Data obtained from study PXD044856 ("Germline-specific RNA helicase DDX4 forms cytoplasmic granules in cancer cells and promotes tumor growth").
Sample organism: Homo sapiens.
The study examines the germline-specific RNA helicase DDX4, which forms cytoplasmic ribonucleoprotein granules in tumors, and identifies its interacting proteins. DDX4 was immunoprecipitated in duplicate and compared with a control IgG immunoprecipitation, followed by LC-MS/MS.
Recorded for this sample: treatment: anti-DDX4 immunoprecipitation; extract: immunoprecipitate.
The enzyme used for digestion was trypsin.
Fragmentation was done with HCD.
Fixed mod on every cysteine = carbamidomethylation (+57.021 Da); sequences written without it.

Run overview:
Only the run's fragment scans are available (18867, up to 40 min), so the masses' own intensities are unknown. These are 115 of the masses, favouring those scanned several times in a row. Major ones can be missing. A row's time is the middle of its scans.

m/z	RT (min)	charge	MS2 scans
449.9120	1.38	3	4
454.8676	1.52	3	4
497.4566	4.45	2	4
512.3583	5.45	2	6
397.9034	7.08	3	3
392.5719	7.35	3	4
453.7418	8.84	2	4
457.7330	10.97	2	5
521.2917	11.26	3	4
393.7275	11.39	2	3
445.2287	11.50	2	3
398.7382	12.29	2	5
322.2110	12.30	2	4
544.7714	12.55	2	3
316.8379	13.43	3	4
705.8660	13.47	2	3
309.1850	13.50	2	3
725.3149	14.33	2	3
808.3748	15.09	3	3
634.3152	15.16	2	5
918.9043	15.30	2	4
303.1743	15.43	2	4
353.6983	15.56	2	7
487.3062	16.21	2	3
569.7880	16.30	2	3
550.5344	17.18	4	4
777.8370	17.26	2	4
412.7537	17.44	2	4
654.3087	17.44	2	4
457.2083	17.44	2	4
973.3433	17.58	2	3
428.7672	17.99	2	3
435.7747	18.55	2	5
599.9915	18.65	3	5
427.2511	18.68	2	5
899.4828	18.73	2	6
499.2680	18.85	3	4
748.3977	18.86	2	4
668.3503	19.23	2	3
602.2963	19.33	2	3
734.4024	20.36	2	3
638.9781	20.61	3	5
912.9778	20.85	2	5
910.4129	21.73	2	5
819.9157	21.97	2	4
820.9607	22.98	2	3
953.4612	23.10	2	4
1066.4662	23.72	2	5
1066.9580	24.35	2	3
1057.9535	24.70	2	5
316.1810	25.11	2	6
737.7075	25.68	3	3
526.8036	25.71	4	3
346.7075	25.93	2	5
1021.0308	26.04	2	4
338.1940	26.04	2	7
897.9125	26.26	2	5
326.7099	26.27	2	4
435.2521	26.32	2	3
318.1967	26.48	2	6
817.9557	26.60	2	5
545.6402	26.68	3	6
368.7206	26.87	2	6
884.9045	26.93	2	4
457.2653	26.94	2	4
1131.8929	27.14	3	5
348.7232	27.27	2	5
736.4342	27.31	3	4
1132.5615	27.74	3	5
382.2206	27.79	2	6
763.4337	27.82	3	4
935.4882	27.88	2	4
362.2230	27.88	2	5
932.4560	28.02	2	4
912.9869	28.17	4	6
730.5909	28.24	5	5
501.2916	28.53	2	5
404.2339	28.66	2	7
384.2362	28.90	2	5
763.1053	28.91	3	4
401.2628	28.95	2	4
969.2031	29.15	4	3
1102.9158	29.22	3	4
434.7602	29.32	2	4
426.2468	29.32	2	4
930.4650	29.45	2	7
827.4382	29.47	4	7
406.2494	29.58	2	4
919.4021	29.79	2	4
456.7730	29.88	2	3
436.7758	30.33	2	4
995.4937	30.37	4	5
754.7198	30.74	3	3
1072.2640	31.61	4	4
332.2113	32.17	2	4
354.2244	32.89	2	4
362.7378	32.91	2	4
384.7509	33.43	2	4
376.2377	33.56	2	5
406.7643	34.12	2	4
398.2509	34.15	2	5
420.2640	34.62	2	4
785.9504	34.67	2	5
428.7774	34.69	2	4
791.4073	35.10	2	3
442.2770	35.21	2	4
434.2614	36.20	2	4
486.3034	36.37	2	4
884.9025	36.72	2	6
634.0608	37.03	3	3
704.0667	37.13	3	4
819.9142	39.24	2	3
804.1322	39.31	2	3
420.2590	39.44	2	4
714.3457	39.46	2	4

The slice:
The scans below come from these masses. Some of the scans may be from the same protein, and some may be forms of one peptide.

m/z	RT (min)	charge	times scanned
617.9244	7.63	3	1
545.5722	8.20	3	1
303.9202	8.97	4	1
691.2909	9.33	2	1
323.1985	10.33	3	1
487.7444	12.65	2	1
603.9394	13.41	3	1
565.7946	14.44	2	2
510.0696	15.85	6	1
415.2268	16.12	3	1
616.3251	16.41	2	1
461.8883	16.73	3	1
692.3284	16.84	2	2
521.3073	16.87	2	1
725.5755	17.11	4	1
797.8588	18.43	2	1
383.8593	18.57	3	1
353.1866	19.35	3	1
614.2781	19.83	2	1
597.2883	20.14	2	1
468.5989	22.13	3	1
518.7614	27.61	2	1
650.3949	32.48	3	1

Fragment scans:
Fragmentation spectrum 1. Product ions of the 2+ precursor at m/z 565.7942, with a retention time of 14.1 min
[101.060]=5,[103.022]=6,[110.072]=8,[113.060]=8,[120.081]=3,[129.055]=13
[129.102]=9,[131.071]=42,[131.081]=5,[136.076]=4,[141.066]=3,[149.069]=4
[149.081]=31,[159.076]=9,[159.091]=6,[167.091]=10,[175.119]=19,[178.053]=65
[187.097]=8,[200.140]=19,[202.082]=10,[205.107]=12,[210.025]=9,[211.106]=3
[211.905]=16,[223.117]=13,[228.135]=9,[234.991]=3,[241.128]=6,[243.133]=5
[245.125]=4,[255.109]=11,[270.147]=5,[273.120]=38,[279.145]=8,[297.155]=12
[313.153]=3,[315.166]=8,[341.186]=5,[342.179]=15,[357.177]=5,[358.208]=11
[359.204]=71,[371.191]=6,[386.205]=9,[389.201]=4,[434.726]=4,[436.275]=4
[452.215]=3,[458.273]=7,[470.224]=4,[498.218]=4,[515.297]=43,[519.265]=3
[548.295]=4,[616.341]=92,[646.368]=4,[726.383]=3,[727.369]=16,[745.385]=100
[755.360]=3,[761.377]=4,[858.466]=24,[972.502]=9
Hits: {"ASNLESGIP(+15.99)AR": "moderate, 70%"}
Fragment matches: 175.119: y1, 359.204: y3, 616.341: y6, 745.385: y7, 858.466: y8, 159.076: b2, 273.120: b3, 386.205: b4, 342.179: y3-NH3, 727.369: y7-H2O, 141.066: b2-H2O, 255.109: b3-H2O, 498.218: b5-NH3, 755.360: b8-NH3, 131.081: a2, 245.125: a3, 358.208: a4, 200.140: internal NL-CO, 202.082: internal SN, 228.135: internal NL, 243.133: internal LE, 297.155: internal SNL-H2O, 315.166: internal SNL, 357.177: internal NLE, 371.191: internal SGIP(+15.99)

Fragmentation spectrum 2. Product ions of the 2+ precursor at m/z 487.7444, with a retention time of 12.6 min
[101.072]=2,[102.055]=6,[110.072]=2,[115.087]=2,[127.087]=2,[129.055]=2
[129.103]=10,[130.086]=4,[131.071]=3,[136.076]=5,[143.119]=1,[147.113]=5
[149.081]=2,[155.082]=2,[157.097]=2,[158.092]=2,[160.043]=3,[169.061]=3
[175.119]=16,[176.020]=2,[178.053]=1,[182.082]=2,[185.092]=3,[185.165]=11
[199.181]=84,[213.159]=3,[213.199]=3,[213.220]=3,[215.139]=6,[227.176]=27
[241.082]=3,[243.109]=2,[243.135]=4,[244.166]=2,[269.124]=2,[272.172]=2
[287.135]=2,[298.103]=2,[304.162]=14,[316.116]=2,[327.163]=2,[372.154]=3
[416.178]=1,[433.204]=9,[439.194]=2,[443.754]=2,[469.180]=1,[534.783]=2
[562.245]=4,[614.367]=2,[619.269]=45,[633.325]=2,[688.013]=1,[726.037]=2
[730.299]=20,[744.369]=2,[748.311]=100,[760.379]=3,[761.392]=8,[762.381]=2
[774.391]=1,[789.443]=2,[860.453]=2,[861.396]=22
Hits: {"LLEGEEER": "very strong, 99%"}
From: Prelamin-A/C (LMNA, P02545) (or a close relative)
Fragment matches: 175.119: y1, 304.162: y2, 433.204: y3, 562.245: y4, 619.269: y5, 748.311: y6, 861.396: y7, 227.176: b2, 158.092: y1-NH3, 287.135: y2-NH3, 416.178: y3-NH3, 730.299: y6-H2O, 199.181: a2, 215.139: internal LE-CO, 243.135: internal LE, 298.103: internal EGE-H2O, 316.116: internal EGE, 102.055: imm(E)

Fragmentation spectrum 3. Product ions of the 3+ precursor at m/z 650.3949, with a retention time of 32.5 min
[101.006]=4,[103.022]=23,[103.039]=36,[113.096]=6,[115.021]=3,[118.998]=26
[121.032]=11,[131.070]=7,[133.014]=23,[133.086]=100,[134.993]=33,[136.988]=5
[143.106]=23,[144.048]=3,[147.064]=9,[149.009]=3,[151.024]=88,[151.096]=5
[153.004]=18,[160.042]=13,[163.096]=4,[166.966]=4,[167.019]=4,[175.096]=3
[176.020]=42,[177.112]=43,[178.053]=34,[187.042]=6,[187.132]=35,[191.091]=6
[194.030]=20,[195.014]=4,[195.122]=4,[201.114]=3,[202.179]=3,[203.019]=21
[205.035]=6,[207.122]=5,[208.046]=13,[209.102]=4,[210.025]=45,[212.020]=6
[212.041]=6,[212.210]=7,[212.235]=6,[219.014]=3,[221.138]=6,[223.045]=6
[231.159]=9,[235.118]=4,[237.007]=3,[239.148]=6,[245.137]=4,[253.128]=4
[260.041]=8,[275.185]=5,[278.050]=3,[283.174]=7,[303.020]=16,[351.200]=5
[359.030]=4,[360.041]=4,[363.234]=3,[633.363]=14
Hits: no reliable match

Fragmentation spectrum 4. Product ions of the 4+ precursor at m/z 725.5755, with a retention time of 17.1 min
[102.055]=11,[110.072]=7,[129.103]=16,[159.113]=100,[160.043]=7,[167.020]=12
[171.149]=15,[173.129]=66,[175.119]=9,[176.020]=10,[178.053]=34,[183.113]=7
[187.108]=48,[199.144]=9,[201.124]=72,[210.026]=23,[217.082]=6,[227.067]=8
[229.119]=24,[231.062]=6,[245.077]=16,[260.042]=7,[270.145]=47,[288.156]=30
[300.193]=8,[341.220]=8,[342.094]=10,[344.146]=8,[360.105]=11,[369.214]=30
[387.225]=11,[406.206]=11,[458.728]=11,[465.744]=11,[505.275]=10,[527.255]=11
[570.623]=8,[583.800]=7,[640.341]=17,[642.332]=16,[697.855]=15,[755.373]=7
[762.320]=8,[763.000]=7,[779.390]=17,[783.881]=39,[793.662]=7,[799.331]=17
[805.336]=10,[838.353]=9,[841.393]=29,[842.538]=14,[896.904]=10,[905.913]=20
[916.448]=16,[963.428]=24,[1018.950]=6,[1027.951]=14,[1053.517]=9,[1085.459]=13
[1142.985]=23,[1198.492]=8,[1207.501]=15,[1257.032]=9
Hits: {"SVTVVEDDEDEDGDDLLHHHHVSGSR": "very strong, 99%"}
From: a variant or close relative of Prelamin-A/C (LMNA, P02545)
Fragment matches: 175.119: y1, 406.206: y4, 505.275: y5, 642.332: y6, 779.390: y7, 916.448: y8, 458.728: y8++, 1053.517: y9, 527.255: y9++, 583.800: y10++, 640.341: y11++, 697.855: y12++, 755.373: y13++, 783.881: y14++, 841.393: y15++, 905.913: y16++, 963.428: y17++, 1027.951: y18++, 1085.459: y19++, 1142.985: y20++, 762.320: y20+++, 1207.501: y21++, 805.336: y21+++, 1257.032: y22++, 838.353: y22+++, 187.108: b2, 288.156: b3, 387.225: b4, 896.904: y16-H2O++, 1018.950: y18-H2O++, 1198.492: y21-H2O++, 270.145: b3-H2O, 369.214: b4-H2O, 159.113: a2, 171.149: internal VV-CO, 173.129: internal VT-CO, 183.113: internal VT-H2O, 199.144: internal VV, 201.124: internal VT, 217.082: internal ED-CO, 227.067: internal ED-H2O, 229.119: internal VE, 231.062: internal DD, 245.077: internal ED, 300.193: internal VTV, 342.094: internal EDD-H2O, 344.146: internal VED, 360.105: internal EDD, 102.055: imm(E), 110.072: imm(H)

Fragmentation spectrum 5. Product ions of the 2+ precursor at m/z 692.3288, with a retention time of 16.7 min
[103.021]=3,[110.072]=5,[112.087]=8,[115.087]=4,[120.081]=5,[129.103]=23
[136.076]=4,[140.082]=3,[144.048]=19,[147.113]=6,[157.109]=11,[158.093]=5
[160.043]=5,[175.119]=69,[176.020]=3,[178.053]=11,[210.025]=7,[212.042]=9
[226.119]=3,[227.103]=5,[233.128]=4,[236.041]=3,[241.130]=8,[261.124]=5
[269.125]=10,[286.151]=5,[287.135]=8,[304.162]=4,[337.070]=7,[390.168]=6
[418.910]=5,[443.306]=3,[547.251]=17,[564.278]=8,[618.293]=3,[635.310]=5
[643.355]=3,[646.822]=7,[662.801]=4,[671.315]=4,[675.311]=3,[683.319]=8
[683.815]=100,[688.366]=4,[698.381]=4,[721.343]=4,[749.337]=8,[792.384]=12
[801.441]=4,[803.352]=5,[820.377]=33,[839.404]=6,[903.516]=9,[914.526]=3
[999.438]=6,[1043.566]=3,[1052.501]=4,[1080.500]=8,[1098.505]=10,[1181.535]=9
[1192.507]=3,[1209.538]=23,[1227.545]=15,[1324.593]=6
Hits: {"REVCGFAPYER": "very strong, 99%"}
From: Large ribosomal subunit protein eL36 (RPL36, Q9Y3U8)
Fragment matches: 175.119: y1, 304.162: y2, 564.278: y4, 635.310: y5, 839.404: y7, 999.438: y8, 1098.505: y9, 1227.545: y10, 286.151: b2, 749.337: b6, 820.377: b7, 1080.500: b9, 1209.538: b10, 157.109: y1-H2O, 158.093: y1-NH3, 287.135: y2-NH3, 547.251: y4-NH3, 618.293: y5-NH3, 269.125: b2-NH3, 803.352: b7-NH3, 1192.507: b10-NH3, 721.343: a6, 792.384: a7, 1052.501: a9, 1181.535: a10, 683.319: precursor-H2O++, 683.815: precursor-NH3++, 233.128: internal PY-CO, 261.124: internal PY, 390.168: internal PYE, 112.087: imm(R-NH3), 120.081: imm(F), 136.076: imm(Y)

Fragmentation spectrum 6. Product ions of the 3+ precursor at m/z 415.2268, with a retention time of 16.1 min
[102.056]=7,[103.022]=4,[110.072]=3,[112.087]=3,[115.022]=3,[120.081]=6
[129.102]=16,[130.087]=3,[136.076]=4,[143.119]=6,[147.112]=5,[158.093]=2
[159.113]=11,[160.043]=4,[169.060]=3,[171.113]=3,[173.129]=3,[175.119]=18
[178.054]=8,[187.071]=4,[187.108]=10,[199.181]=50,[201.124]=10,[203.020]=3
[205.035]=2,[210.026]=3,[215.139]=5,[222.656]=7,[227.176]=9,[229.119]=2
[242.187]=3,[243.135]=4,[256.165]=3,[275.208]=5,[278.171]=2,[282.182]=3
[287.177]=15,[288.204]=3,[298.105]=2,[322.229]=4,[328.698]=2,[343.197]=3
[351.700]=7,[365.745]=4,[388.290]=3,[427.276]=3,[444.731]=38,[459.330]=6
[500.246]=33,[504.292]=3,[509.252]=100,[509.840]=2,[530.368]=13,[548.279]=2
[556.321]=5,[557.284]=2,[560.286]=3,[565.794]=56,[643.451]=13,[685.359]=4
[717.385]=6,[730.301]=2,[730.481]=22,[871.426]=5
Hits: {"LLEGEEERLR": "very strong, 99%"}
From: Prelamin-A/C (LMNA, P02545)
Fragment matches: 175.119: y1, 288.204: y2, 222.656: y3++, 287.177: y4++, 351.700: y5++, 444.731: y7++, 509.252: y8++, 565.794: y9++, 227.176: b2, 158.093: y1-NH3, 427.276: y3-NH3, 556.321: y4-NH3, 278.171: y4-H2O++, 685.359: y5-NH3, 871.426: y7-NH3, 500.246: y8-H2O++, 557.284: y9-NH3++, 199.181: a2, 169.060: internal EG-H2O, 187.071: internal EG, 215.139: internal LE-CO, 243.135: internal LE, 102.056: imm(E), 112.087: imm(R-NH3)

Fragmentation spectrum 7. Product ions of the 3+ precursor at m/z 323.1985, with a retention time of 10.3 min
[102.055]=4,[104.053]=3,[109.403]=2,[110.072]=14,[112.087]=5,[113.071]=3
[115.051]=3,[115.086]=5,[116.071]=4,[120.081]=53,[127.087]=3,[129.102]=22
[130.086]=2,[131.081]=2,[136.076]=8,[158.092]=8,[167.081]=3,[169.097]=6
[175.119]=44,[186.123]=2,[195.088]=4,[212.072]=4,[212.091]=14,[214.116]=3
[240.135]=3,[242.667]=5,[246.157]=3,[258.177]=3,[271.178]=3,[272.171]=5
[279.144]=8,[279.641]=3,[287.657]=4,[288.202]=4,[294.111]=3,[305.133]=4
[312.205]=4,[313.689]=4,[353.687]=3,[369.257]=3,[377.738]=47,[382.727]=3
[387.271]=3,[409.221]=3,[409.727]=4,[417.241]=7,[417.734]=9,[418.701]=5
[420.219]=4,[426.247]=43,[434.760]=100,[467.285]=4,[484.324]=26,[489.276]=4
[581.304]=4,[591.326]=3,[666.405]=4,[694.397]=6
Hits: {"VNGGRPVLR": "very strong, 99%"}
From: Basement membrane-specific heparan sulfate proteoglycan core protein (HSPG2, P98160)
Fragment matches: 175.119: y1, 288.202: y2, 387.271: y3, 484.324: y4, 242.667: y4++, 377.738: y7++, 434.760: y8++, 214.116: b2, 158.092: y1-NH3, 271.178: y2-NH3, 312.205: y5-NH3++, 426.247: y8-NH3++, 186.123: a2, 115.051: internal GG, 112.087: imm(R-NH3)

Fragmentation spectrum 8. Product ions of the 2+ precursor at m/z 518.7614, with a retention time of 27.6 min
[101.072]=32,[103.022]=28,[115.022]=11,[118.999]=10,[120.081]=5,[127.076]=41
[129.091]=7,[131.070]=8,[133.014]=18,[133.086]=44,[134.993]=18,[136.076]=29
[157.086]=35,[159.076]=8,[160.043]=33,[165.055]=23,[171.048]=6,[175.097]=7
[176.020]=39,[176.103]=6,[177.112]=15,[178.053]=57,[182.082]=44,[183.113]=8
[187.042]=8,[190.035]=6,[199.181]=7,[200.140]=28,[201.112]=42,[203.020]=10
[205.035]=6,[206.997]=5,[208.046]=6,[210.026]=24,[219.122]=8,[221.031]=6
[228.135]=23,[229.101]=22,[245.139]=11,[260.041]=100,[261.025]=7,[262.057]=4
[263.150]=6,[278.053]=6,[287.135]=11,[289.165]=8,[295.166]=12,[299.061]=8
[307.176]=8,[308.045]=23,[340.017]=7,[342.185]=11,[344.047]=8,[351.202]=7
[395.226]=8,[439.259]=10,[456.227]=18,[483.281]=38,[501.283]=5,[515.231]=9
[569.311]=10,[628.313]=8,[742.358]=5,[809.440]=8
Hits: {"TGQPMINLY": "strong, 85%"}
From: RNA-binding protein FUS (FUS, P35637)
Fragment matches: 182.082: y1, 295.166: y2, 159.076: b2, 287.135: b3, 515.231: b5, 628.313: b6, 742.358: b7, 101.072: imm(Q), 136.076: imm(Y)

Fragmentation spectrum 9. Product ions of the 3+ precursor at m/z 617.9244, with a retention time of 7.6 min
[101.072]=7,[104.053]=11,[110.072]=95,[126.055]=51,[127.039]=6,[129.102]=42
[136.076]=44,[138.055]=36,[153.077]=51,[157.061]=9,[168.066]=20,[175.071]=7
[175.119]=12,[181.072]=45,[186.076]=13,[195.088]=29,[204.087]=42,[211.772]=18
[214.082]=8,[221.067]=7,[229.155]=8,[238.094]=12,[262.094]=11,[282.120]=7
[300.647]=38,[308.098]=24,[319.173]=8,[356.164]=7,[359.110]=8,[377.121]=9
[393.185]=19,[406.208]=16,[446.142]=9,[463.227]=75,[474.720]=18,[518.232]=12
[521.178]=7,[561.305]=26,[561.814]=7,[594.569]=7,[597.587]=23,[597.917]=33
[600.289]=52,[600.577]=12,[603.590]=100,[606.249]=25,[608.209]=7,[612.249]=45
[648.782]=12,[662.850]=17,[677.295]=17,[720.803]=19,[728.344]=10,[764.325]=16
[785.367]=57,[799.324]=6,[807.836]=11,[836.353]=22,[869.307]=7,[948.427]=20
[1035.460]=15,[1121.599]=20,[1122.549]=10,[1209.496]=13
Hits: {"(+43.01)-HGSSSGSSSSYGQHGSGSR": "strong, 90%"}
From: Hornerin (HRNR, Q86YZ3), a common contaminant
Fragment matches: 175.119: y1, 319.173: y3, 406.208: y4, 463.227: y5, 600.289: y6, 300.647: y6++, 728.344: y7, 785.367: y8, 393.185: y8++, 948.427: y9, 474.720: y9++, 1035.460: y10, 518.232: y10++, 648.782: y13++, 677.295: y14++, 720.803: y15++, 764.325: y16++, 807.836: y17++, 836.353: y18++, 181.072: b1, 238.094: b2, 356.164: y7-NH3++, 799.324: y17-NH3++, 153.077: a1, 612.249: precursor-NH3+++, 157.061: internal SS-H2O, 175.071: internal SS, 195.088: internal HG, 282.120: internal HGS, 101.072: imm(Q), 110.072: imm(H), 136.076: imm(Y)

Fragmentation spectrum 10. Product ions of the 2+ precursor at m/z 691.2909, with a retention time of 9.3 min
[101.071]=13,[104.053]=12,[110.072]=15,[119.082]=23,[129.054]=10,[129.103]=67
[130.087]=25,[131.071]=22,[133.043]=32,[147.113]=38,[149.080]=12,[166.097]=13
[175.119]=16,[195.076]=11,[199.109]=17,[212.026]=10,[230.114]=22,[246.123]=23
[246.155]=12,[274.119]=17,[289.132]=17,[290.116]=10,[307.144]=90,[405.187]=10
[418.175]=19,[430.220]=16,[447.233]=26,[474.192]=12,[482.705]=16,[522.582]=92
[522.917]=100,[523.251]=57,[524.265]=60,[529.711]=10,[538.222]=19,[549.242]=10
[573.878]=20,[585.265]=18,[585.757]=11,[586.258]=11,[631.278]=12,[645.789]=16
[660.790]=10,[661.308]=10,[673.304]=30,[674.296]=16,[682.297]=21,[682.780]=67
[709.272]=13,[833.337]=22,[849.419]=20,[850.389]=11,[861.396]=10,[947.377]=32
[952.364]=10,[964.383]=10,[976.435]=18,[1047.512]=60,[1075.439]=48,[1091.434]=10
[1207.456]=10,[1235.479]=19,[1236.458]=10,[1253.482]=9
Hits: {"SWRNECNQCK": "very strong, 99%"}
From: RNA-binding protein FUS (FUS, P35637)
Fragment matches: 147.113: y1, 307.144: y2, 549.242: y4, 709.272: y5, 952.364: y7, 274.119: b2, 430.220: b3, 673.304: b5, 833.337: b6, 947.377: b7, 474.192: b7++, 1075.439: b8, 538.222: b8++, 1235.479: b9, 129.103: y1-H2O, 130.087: y1-NH3, 289.132: y2-H2O, 290.116: y2-NH3, 418.175: y3-NH3, 1091.434: y8-NH3, 529.711: b8-NH3++, 246.123: a2, 682.780: precursor-NH3++, 101.071: imm(Q), 133.043: imm(C(cam))

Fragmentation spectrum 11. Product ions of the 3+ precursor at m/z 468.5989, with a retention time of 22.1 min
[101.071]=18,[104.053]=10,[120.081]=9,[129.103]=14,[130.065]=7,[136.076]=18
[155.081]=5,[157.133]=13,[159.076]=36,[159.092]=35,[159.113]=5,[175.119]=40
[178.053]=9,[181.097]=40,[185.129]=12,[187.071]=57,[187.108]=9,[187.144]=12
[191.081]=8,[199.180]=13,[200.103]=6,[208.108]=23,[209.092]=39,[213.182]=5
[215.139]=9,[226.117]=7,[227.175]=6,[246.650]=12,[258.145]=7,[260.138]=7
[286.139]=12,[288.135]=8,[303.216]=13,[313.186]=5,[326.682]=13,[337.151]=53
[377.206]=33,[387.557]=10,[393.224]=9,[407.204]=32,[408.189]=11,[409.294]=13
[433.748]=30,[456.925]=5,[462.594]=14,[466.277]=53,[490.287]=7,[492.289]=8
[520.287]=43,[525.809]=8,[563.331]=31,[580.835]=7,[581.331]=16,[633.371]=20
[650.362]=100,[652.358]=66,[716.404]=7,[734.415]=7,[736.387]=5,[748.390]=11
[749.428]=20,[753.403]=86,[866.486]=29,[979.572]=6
Hits: {"QPQAIITWYKR": "very strong, 99%"}
From: Basement membrane-specific heparan sulfate proteoglycan core protein (HSPG2, P98160)
Fragment matches: 175.119: y1, 303.216: y2, 466.277: y3, 652.358: y4, 326.682: y4++, 753.403: y5, 377.206: y5++, 866.486: y6, 433.748: y6++, 979.572: y7, 490.287: y7++, 525.809: y8++, 226.117: b2, 580.835: y9-H2O++, 208.108: b2-H2O, 209.092: b2-NH3, 337.151: b3-NH3, 407.204: b4-H2O, 408.189: b4-NH3, 520.287: b5-H2O, 633.371: b6-H2O, 734.415: b7-H2O, 101.071: a1, 462.594: precursor-H2O+++, 157.133: internal AI-CO, 185.129: internal AI, 187.144: internal IT-CO, 199.180: internal II-CO, 200.103: internal QA, 215.139: internal IT, 227.175: internal II, 260.138: internal TW-CO, 288.135: internal TW, 313.186: internal QAI, 136.076: imm(Y), 159.092: imm(W)

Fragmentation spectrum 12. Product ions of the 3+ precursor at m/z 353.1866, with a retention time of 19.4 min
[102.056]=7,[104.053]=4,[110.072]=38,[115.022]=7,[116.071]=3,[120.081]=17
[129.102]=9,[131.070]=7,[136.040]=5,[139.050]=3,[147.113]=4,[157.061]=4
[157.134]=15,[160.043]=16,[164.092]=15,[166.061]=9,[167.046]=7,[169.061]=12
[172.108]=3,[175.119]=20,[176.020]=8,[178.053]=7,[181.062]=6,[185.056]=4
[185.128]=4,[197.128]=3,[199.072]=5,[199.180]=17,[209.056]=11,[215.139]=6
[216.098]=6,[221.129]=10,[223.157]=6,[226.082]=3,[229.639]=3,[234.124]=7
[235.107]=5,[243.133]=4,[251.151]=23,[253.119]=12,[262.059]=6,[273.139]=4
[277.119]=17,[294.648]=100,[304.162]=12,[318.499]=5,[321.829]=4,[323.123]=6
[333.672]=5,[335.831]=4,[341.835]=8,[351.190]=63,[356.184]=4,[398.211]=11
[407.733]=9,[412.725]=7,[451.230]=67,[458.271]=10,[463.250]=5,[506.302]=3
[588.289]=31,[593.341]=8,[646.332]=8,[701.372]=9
Hits: {"NELLHFER": "very strong, 99%"}
From: Basement membrane-specific heparan sulfate proteoglycan core protein (HSPG2, P98160)
Fragment matches: 175.119: y1, 304.162: y2, 451.230: y3, 588.289: y4, 294.648: y4++, 701.372: y5, 351.190: y5++, 407.733: y6++, 463.250: y7-H2O++, 226.082: b2-H2O, 216.098: a2, 215.139: internal EL-CO, 223.157: internal LH-CO, 243.133: internal EL, 251.151: internal LH, 277.119: internal FE, 102.056: imm(E), 110.072: imm(H), 120.081: imm(F)

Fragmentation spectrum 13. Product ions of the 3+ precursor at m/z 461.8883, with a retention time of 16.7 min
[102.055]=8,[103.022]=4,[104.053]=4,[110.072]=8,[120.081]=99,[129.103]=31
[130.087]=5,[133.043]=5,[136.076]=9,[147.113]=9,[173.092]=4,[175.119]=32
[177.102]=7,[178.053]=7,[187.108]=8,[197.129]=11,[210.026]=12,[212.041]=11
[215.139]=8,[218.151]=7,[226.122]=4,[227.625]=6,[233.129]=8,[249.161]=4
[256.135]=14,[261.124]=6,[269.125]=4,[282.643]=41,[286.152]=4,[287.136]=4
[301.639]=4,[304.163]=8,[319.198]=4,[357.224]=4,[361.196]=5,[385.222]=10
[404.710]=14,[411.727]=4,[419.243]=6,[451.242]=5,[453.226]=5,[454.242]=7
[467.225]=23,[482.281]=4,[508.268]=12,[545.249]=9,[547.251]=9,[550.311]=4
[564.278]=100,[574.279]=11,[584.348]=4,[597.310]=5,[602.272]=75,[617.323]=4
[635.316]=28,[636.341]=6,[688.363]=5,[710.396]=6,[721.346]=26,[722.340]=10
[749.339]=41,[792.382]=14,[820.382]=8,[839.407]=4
Same neutral mass as scan 5, at another charge and at about the same time. The peaks in common include scan 5's b2, b6, b7, y1, y2, y4, y5 and y7.
Hits: {"REVCGFAPYER": "very strong, 99%"}
From: Large ribosomal subunit protein eL36 (RPL36, Q9Y3U8)
Fragment matches: 175.119: y1, 304.163: y2, 467.225: y3, 564.278: y4, 282.643: y4++, 635.316: y5, 839.407: y7, 286.152: b2, 385.222: b3, 545.249: b4, 602.272: b5, 301.639: b5++, 749.339: b6, 820.382: b7, 287.136: y2-NH3, 547.251: y4-NH3, 269.125: b2-NH3, 357.224: a3, 574.279: a5, 721.346: a6, 792.382: a7, 233.129: internal PY-CO, 261.124: internal PY, 102.055: imm(E), 120.081: imm(F), 133.043: imm(C(cam)), 136.076: imm(Y)

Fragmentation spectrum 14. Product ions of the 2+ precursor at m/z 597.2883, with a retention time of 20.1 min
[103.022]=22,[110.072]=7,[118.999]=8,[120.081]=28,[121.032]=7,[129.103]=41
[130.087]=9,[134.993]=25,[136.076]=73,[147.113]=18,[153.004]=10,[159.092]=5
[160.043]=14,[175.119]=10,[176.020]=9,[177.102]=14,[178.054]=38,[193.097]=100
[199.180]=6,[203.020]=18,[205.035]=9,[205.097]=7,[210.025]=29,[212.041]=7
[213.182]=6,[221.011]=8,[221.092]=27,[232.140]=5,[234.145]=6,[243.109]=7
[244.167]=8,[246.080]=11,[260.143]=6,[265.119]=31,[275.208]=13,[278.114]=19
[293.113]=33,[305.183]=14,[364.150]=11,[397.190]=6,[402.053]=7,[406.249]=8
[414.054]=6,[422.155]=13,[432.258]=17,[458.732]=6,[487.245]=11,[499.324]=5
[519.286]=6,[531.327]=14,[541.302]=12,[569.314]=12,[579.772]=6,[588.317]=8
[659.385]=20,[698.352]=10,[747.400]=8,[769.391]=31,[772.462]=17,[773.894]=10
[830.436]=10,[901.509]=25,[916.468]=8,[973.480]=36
Hits: {"GYGFAEYMKK": "very strong, 99%"}
From: Ribonucleoprotein PTB-binding 1 (RAVER1, Q8IY67)
Fragment matches: 147.113: y1, 275.208: y2, 406.249: y3, 569.314: y4, 698.352: y5, 769.391: y6, 916.468: y7, 458.732: y7++, 973.480: y8, 487.245: y8++, 221.092: b2, 278.114: b3, 129.103: y1-H2O, 130.087: y1-NH3, 193.097: a2, 364.150: internal AEY, 120.081: imm(F), 136.076: imm(Y)

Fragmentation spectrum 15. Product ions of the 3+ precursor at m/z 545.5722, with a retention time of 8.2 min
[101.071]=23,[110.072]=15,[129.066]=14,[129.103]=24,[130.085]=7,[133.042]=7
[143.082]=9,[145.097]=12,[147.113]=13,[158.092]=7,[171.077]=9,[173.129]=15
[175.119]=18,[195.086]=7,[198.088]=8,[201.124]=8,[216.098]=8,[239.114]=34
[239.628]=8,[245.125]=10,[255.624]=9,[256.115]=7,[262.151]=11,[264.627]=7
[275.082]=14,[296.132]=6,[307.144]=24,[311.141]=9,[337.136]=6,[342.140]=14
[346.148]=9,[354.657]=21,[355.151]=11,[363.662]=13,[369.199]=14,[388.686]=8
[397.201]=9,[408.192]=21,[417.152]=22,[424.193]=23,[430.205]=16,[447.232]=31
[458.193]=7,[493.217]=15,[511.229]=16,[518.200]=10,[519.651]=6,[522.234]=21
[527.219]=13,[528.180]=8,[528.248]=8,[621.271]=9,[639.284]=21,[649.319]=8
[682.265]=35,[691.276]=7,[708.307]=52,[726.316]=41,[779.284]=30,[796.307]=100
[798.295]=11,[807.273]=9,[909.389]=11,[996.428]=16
Hits: {"THGQSQSINCNTCK": "very strong, 99%"}
From: Vascular endothelial zinc finger 1 (VEZF1, Q14119)
Fragment matches: 147.113: y1, 307.144: y2, 408.192: y3, 522.234: y4, 682.265: y5, 796.307: y6, 909.389: y7, 996.428: y8, 239.114: b2, 296.132: b3, 424.193: b4, 511.229: b5, 256.115: b5++, 639.284: b6, 726.316: b7, 363.662: b7++, 129.103: y1-H2O, 130.085: y1-NH3, 779.284: y6-NH3, 493.217: b5-H2O, 621.271: b6-H2O, 311.141: b6-H2O++, 708.307: b7-H2O, 354.657: b7-H2O++, 355.151: b7-NH3++, 173.129: internal SI-CO, 195.086: internal HG, 198.088: internal QS-H2O, 201.124: internal SI, 216.098: internal QS, 275.082: internal NC, 101.071: imm(Q), 110.072: imm(H), 133.042: imm(C(cam))

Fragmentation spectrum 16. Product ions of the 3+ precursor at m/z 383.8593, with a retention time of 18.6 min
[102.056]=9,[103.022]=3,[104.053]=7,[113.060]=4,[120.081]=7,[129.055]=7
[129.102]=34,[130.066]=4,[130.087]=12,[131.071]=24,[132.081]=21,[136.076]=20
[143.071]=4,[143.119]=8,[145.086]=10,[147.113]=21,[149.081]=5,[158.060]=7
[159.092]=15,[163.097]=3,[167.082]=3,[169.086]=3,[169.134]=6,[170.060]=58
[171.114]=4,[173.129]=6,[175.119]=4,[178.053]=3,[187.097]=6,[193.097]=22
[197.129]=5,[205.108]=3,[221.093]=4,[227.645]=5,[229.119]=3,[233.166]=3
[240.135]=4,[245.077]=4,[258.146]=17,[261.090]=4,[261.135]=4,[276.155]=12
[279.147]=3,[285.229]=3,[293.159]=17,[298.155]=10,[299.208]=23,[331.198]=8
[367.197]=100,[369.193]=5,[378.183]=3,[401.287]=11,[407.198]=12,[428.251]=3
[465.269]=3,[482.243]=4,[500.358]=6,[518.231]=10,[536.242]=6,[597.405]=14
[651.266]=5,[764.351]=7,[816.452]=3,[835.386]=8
Hits: {"WKALDEMEK": "very strong, 99%"}
From: Paraspeckle component 1 (PSPC1, Q8WXF1)
Fragment matches: 147.113: y1, 276.155: y2, 407.198: y3, 536.242: y4, 651.266: y5, 764.351: y6, 835.386: y7, 482.243: y8++, 129.102: y1-H2O, 130.087: y1-NH3, 258.146: y2-H2O, 130.066: y2-NH3++, 518.231: y4-H2O, 298.155: b2-NH3, 369.193: b3-NH3, 378.183: precursor-NH3+++, 428.251: internal KALD, 102.056: imm(E), 104.053: imm(M), 159.092: imm(W)

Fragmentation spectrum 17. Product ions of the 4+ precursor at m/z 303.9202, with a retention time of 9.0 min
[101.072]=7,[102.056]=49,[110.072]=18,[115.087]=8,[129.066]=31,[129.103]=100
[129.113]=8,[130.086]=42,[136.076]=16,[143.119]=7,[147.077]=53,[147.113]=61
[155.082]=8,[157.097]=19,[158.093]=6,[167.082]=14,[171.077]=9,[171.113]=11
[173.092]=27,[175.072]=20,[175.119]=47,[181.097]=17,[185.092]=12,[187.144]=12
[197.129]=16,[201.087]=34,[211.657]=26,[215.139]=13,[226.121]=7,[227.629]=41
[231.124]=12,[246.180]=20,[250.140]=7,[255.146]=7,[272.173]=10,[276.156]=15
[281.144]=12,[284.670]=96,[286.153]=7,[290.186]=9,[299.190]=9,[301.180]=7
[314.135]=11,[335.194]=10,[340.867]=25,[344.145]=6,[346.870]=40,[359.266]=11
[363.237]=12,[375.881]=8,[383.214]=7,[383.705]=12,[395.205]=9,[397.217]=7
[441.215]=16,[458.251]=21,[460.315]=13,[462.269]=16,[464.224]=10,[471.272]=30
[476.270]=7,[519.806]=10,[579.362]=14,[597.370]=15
Hits: {"SSPTDKHTLVK": "very strong, 99%"}
From: Plasma membrane calcium-transporting ATPase 3 (ATP2B3, Q16720) (or a close relative)
Fragment matches: 147.113: y1, 246.180: y2, 359.266: y3, 460.315: y4, 597.370: y5, 299.190: y5++, 363.237: y6++, 471.272: y8++, 519.806: y9++, 346.870: y9+++, 375.881: y10+++, 175.072: b2, 129.103: y1-H2O, 130.086: y1-NH3, 579.362: y5-H2O, 290.186: y5-H2O++, 462.269: y8-H2O++, 147.077: a2, 314.135: internal PTD, 110.072: imm(H)

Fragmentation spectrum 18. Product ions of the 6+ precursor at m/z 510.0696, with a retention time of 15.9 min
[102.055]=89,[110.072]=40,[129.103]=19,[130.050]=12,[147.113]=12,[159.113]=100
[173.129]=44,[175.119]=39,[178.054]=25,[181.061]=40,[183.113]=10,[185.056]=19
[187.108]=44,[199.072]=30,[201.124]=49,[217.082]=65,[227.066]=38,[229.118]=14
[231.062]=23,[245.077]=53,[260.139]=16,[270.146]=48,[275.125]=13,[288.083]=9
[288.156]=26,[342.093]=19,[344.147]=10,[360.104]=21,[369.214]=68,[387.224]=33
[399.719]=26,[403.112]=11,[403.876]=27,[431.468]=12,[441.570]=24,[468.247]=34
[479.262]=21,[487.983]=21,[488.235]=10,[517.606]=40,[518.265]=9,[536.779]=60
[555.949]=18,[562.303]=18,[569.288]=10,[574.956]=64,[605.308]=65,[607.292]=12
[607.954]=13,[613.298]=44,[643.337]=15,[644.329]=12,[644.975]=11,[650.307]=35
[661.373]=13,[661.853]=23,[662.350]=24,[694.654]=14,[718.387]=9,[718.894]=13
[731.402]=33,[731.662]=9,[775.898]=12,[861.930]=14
Compared with scan 4, this peptide measures about 156.10 Da heavier. Recurring here: scan 4's b2, b3, b4 and y1. Moved by the same mass, divided by the ion's charge: that scan's y4 to 562.303 (y5 here), y5 to 661.373 (y6 here), y8++ to 536.779 (y9++ here), y9++ to 605.308 (y10++ here), y10++ to 661.853 (y11++ here).
Hits: {"SVTVVEDDEDEDGDDLLHHHHVSGSRR": "very strong, 99%"}
From: a variant or close relative of Prelamin-A/C (LMNA, P02545)
Fragment matches: 175.119: y1, 562.303: y5, 661.373: y6, 399.719: y7++, 468.247: y8++, 536.779: y9++, 605.308: y10++, 403.876: y10+++, 661.853: y11++, 441.570: y11+++, 718.387: y12++, 479.262: y12+++, 775.898: y13++, 517.606: y13+++, 555.949: y14+++, 861.930: y15++, 574.956: y15+++, 613.298: y16+++, 694.654: y18+++, 187.108: b2, 288.156: b3, 387.224: b4, 270.146: b3-H2O, 369.214: b4-H2O, 159.113: a2, 173.129: internal VT-CO, 183.113: internal VT-H2O, 201.124: internal VT, 217.082: internal ED-CO, 227.066: internal ED-H2O, 229.118: internal VE, 231.062: internal DD, 245.077: internal ED, 275.125: internal HH, 288.083: internal DGD, 342.093: internal EDD-H2O, 344.147: internal VED, 360.104: internal EDD, 403.112: internal DGDD, 102.055: imm(E), 110.072: imm(H), 662.350: y11++ iso1, 718.894: y12++ iso1

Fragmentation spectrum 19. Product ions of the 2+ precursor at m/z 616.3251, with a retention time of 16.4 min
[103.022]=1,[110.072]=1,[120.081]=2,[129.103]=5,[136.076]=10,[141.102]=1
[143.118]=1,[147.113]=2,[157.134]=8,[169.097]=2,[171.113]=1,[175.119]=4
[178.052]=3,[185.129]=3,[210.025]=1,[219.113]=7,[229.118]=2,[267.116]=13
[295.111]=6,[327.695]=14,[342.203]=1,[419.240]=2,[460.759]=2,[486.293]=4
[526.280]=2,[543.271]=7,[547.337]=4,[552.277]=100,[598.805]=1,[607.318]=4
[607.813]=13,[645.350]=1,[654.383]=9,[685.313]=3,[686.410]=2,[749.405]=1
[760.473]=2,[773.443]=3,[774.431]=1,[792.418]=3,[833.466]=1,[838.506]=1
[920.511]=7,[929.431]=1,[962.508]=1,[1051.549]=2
Hits: {"YMFSRPFRK": "strong, 95%"}
From: Large ribosomal subunit protein eL21 (RPL21, P46778)
Fragment matches: 147.113: y1, 547.337: y4, 295.111: b2, 685.313: b5, 929.431: b7, 543.271: b8++, 129.103: y1-H2O, 686.410: y5-NH3, 773.443: y6-NH3, 920.511: y7-NH3, 460.759: y7-NH3++, 1051.549: y8-NH3, 526.280: y8-NH3++, 267.116: a2, 607.318: precursor-H2O++, 607.813: precursor-NH3++, 120.081: imm(F), 136.076: imm(Y)

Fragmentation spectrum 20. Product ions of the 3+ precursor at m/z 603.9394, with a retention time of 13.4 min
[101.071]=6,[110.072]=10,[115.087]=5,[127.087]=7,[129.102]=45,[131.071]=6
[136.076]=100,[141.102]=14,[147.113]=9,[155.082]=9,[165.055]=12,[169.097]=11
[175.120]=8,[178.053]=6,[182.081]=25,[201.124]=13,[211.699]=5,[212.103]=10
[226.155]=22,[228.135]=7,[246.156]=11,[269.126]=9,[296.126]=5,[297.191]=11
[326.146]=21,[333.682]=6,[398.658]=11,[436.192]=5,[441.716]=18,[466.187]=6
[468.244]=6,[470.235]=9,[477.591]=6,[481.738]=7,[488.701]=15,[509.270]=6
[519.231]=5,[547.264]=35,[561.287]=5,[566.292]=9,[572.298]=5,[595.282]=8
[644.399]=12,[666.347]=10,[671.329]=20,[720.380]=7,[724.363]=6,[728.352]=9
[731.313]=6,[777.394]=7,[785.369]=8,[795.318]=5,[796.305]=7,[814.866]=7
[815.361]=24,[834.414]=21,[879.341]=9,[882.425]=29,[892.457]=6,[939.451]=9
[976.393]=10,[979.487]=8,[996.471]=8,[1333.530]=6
Hits: {"APKPDGPGGGPGGSHMGGNY": "very strong, 99%"}
From: RNA-binding protein FUS (FUS, P35637)
Fragment matches: 182.081: y1, 296.126: y2, 879.341: y9, 976.393: y10, 488.701: y10++, 169.097: b2, 297.191: b3, 509.270: b5, 566.292: b6, 720.380: b8, 777.394: b9, 834.414: b10, 814.866: b19++, 141.102: a2, 212.103: internal GPG, 269.126: internal GPGG, 436.192: internal PGGSH, 110.072: imm(H), 136.076: imm(Y)

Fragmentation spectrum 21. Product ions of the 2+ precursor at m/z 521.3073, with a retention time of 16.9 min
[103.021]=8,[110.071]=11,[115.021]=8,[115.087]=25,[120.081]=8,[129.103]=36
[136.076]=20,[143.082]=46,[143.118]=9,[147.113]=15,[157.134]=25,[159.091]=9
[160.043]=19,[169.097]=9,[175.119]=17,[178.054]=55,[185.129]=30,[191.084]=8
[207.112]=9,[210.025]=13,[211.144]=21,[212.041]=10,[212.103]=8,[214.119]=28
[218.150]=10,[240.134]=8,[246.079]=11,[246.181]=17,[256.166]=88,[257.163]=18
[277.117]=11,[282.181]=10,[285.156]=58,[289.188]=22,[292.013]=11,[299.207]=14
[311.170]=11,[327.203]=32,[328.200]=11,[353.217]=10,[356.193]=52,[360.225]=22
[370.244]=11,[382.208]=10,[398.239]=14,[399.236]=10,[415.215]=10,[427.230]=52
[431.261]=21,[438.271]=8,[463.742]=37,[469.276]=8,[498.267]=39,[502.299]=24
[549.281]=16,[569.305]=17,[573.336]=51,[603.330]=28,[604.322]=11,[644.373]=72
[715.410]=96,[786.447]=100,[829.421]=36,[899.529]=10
Hits: no confident match

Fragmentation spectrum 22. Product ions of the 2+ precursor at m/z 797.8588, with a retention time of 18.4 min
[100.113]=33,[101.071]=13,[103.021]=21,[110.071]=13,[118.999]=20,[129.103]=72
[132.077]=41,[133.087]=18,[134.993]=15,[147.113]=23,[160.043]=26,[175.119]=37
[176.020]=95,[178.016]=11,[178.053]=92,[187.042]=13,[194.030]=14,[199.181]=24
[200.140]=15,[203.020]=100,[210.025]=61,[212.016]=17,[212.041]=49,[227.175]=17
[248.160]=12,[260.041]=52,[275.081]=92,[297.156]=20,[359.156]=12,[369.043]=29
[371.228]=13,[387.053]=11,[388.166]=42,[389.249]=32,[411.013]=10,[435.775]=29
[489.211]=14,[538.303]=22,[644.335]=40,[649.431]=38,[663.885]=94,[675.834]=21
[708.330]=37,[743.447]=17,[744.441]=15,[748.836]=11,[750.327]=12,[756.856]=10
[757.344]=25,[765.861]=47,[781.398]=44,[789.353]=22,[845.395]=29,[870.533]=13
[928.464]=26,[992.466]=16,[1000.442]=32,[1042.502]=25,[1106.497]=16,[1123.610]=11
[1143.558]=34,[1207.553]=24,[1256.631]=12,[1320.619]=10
Hits: {"NCLTNFHGM(+15.99)DLTR": "very strong, 99%"}
From: Small ribosomal subunit protein eS1 (RPS3A, P61247)
Fragment matches: 175.119: y1, 389.249: y3, 708.330: y6, 845.395: y7, 992.466: y8, 1106.497: y9, 1207.553: y10, 1320.619: y11, 275.081: b2, 388.166: b3, 489.211: b4, 750.327: b6, 644.335: y6-CH4SO, 781.398: y7-CH4SO, 928.464: y8-CH4SO, 1042.502: y9-CH4SO, 1143.558: y10-CH4SO, 1256.631: y11-CH4SO, 765.861: precursor-CH4SO++, 789.353: precursor-NH3++, 110.071: imm(H)

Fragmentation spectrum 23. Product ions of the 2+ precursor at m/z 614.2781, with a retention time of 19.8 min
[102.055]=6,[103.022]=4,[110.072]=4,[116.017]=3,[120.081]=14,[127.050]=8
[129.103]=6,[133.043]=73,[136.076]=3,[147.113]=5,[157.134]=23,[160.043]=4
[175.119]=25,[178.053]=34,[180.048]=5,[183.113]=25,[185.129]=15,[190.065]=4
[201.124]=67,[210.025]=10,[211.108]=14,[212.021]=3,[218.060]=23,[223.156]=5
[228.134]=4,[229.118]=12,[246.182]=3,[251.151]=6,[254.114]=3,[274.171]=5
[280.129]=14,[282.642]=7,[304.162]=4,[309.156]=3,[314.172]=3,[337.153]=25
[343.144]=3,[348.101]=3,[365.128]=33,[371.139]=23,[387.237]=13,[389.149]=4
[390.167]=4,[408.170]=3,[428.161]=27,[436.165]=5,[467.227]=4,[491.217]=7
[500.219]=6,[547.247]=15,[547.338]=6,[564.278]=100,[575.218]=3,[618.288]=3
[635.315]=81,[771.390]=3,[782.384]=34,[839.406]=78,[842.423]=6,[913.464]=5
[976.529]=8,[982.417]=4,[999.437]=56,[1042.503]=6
Against scan 5, this peptide measures about 156.10 Da lighter. Shared peaks include scan 5's y1, y2, y4, y5, y7 and y8.
Hits: {"EVCGFAPYER": "very strong, 99%"}
From: Large ribosomal subunit protein eL36 (RPL36, Q9Y3U8)
Fragment matches: 175.119: y1, 304.162: y2, 467.227: y3, 564.278: y4, 635.315: y5, 782.384: y6, 839.406: y7, 999.437: y8, 500.219: y8++, 229.118: b2, 389.149: b3, 547.247: y4-NH3, 618.288: y5-NH3, 309.156: y5-H2O++, 982.417: y8-NH3, 491.217: y8-H2O++, 211.108: b2-H2O, 371.139: b3-H2O, 428.161: b4-H2O, 102.055: a1, 201.124: a2, 190.065: internal CG-CO, 218.060: internal CG, 365.128: internal CGF, 390.167: internal PYE, 436.165: internal CGFA, 120.081: imm(F), 133.043: imm(C(cam)), 136.076: imm(Y)

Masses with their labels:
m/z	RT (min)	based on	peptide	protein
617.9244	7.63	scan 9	(+43.01)-HGSSSGSSSSYGQHGSGSR	HRNR, a contaminant
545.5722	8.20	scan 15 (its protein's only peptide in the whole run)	THGQSQSINCNTCK	VEZF1 (rests on one peptide)
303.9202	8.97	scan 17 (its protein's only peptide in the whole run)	SSPTDKHTLVK	ATP2B3 (or a close relative) (rests on one peptide)
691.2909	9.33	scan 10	SWRNECNQCK	FUS
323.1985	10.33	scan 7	VNGGRPVLR	HSPG2
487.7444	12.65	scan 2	LLEGEEER	LMNA (or a close relative)
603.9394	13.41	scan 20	APKPDGPGGGPGGSHMGGNY	FUS
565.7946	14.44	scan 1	ASNLESGIP(+15.99)AR (uncertain)	-
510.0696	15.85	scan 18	SVTVVEDDEDEDGDDLLHHHHVSGSRR	a variant or close relative of LMNA
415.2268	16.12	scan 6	LLEGEEERLR	LMNA
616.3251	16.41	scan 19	YMFSRPFRK	RPL21
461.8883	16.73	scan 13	REVCGFAPYER	RPL36
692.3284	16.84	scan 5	REVCGFAPYER	RPL36
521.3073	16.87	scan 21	unknown	-
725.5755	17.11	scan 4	SVTVVEDDEDEDGDDLLHHHHVSGSR	a variant or close relative of LMNA
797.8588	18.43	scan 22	NCLTNFHGM(+15.99)DLTR	RPS3A
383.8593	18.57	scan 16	WKALDEMEK	PSPC1
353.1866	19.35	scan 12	NELLHFER	HSPG2
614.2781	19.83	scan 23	EVCGFAPYER	RPL36
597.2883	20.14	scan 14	GYGFAEYMKK	RAVER1
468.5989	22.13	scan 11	QPQAIITWYKR	HSPG2
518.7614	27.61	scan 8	TGQPMINLY	FUS
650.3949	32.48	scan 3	unknown	-

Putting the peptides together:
- Scans 2, 4, 6 and 18: 4 peptides of Prelamin-A/C (LMNA, P02545) or of its close relatives.
- Scans 5, 13 and 23: 2 peptides of Large ribosomal subunit protein eL36 (RPL36, Q9Y3U8). These scans cover residues 45-55 of its 105 residues.
- Scans 7, 11 and 12: 3 peptides of Basement membrane-specific heparan sulfate proteoglycan core protein (HSPG2, P98160). These scans cover residues 2656-2666, 3347-3354 and 4029-4037 of its 4391 residues.
- Scans 8, 10 and 20: 3 peptides of RNA-binding protein FUS (FUS, P35637). These scans cover residues 317-325 and 439-468 of its 526 residues.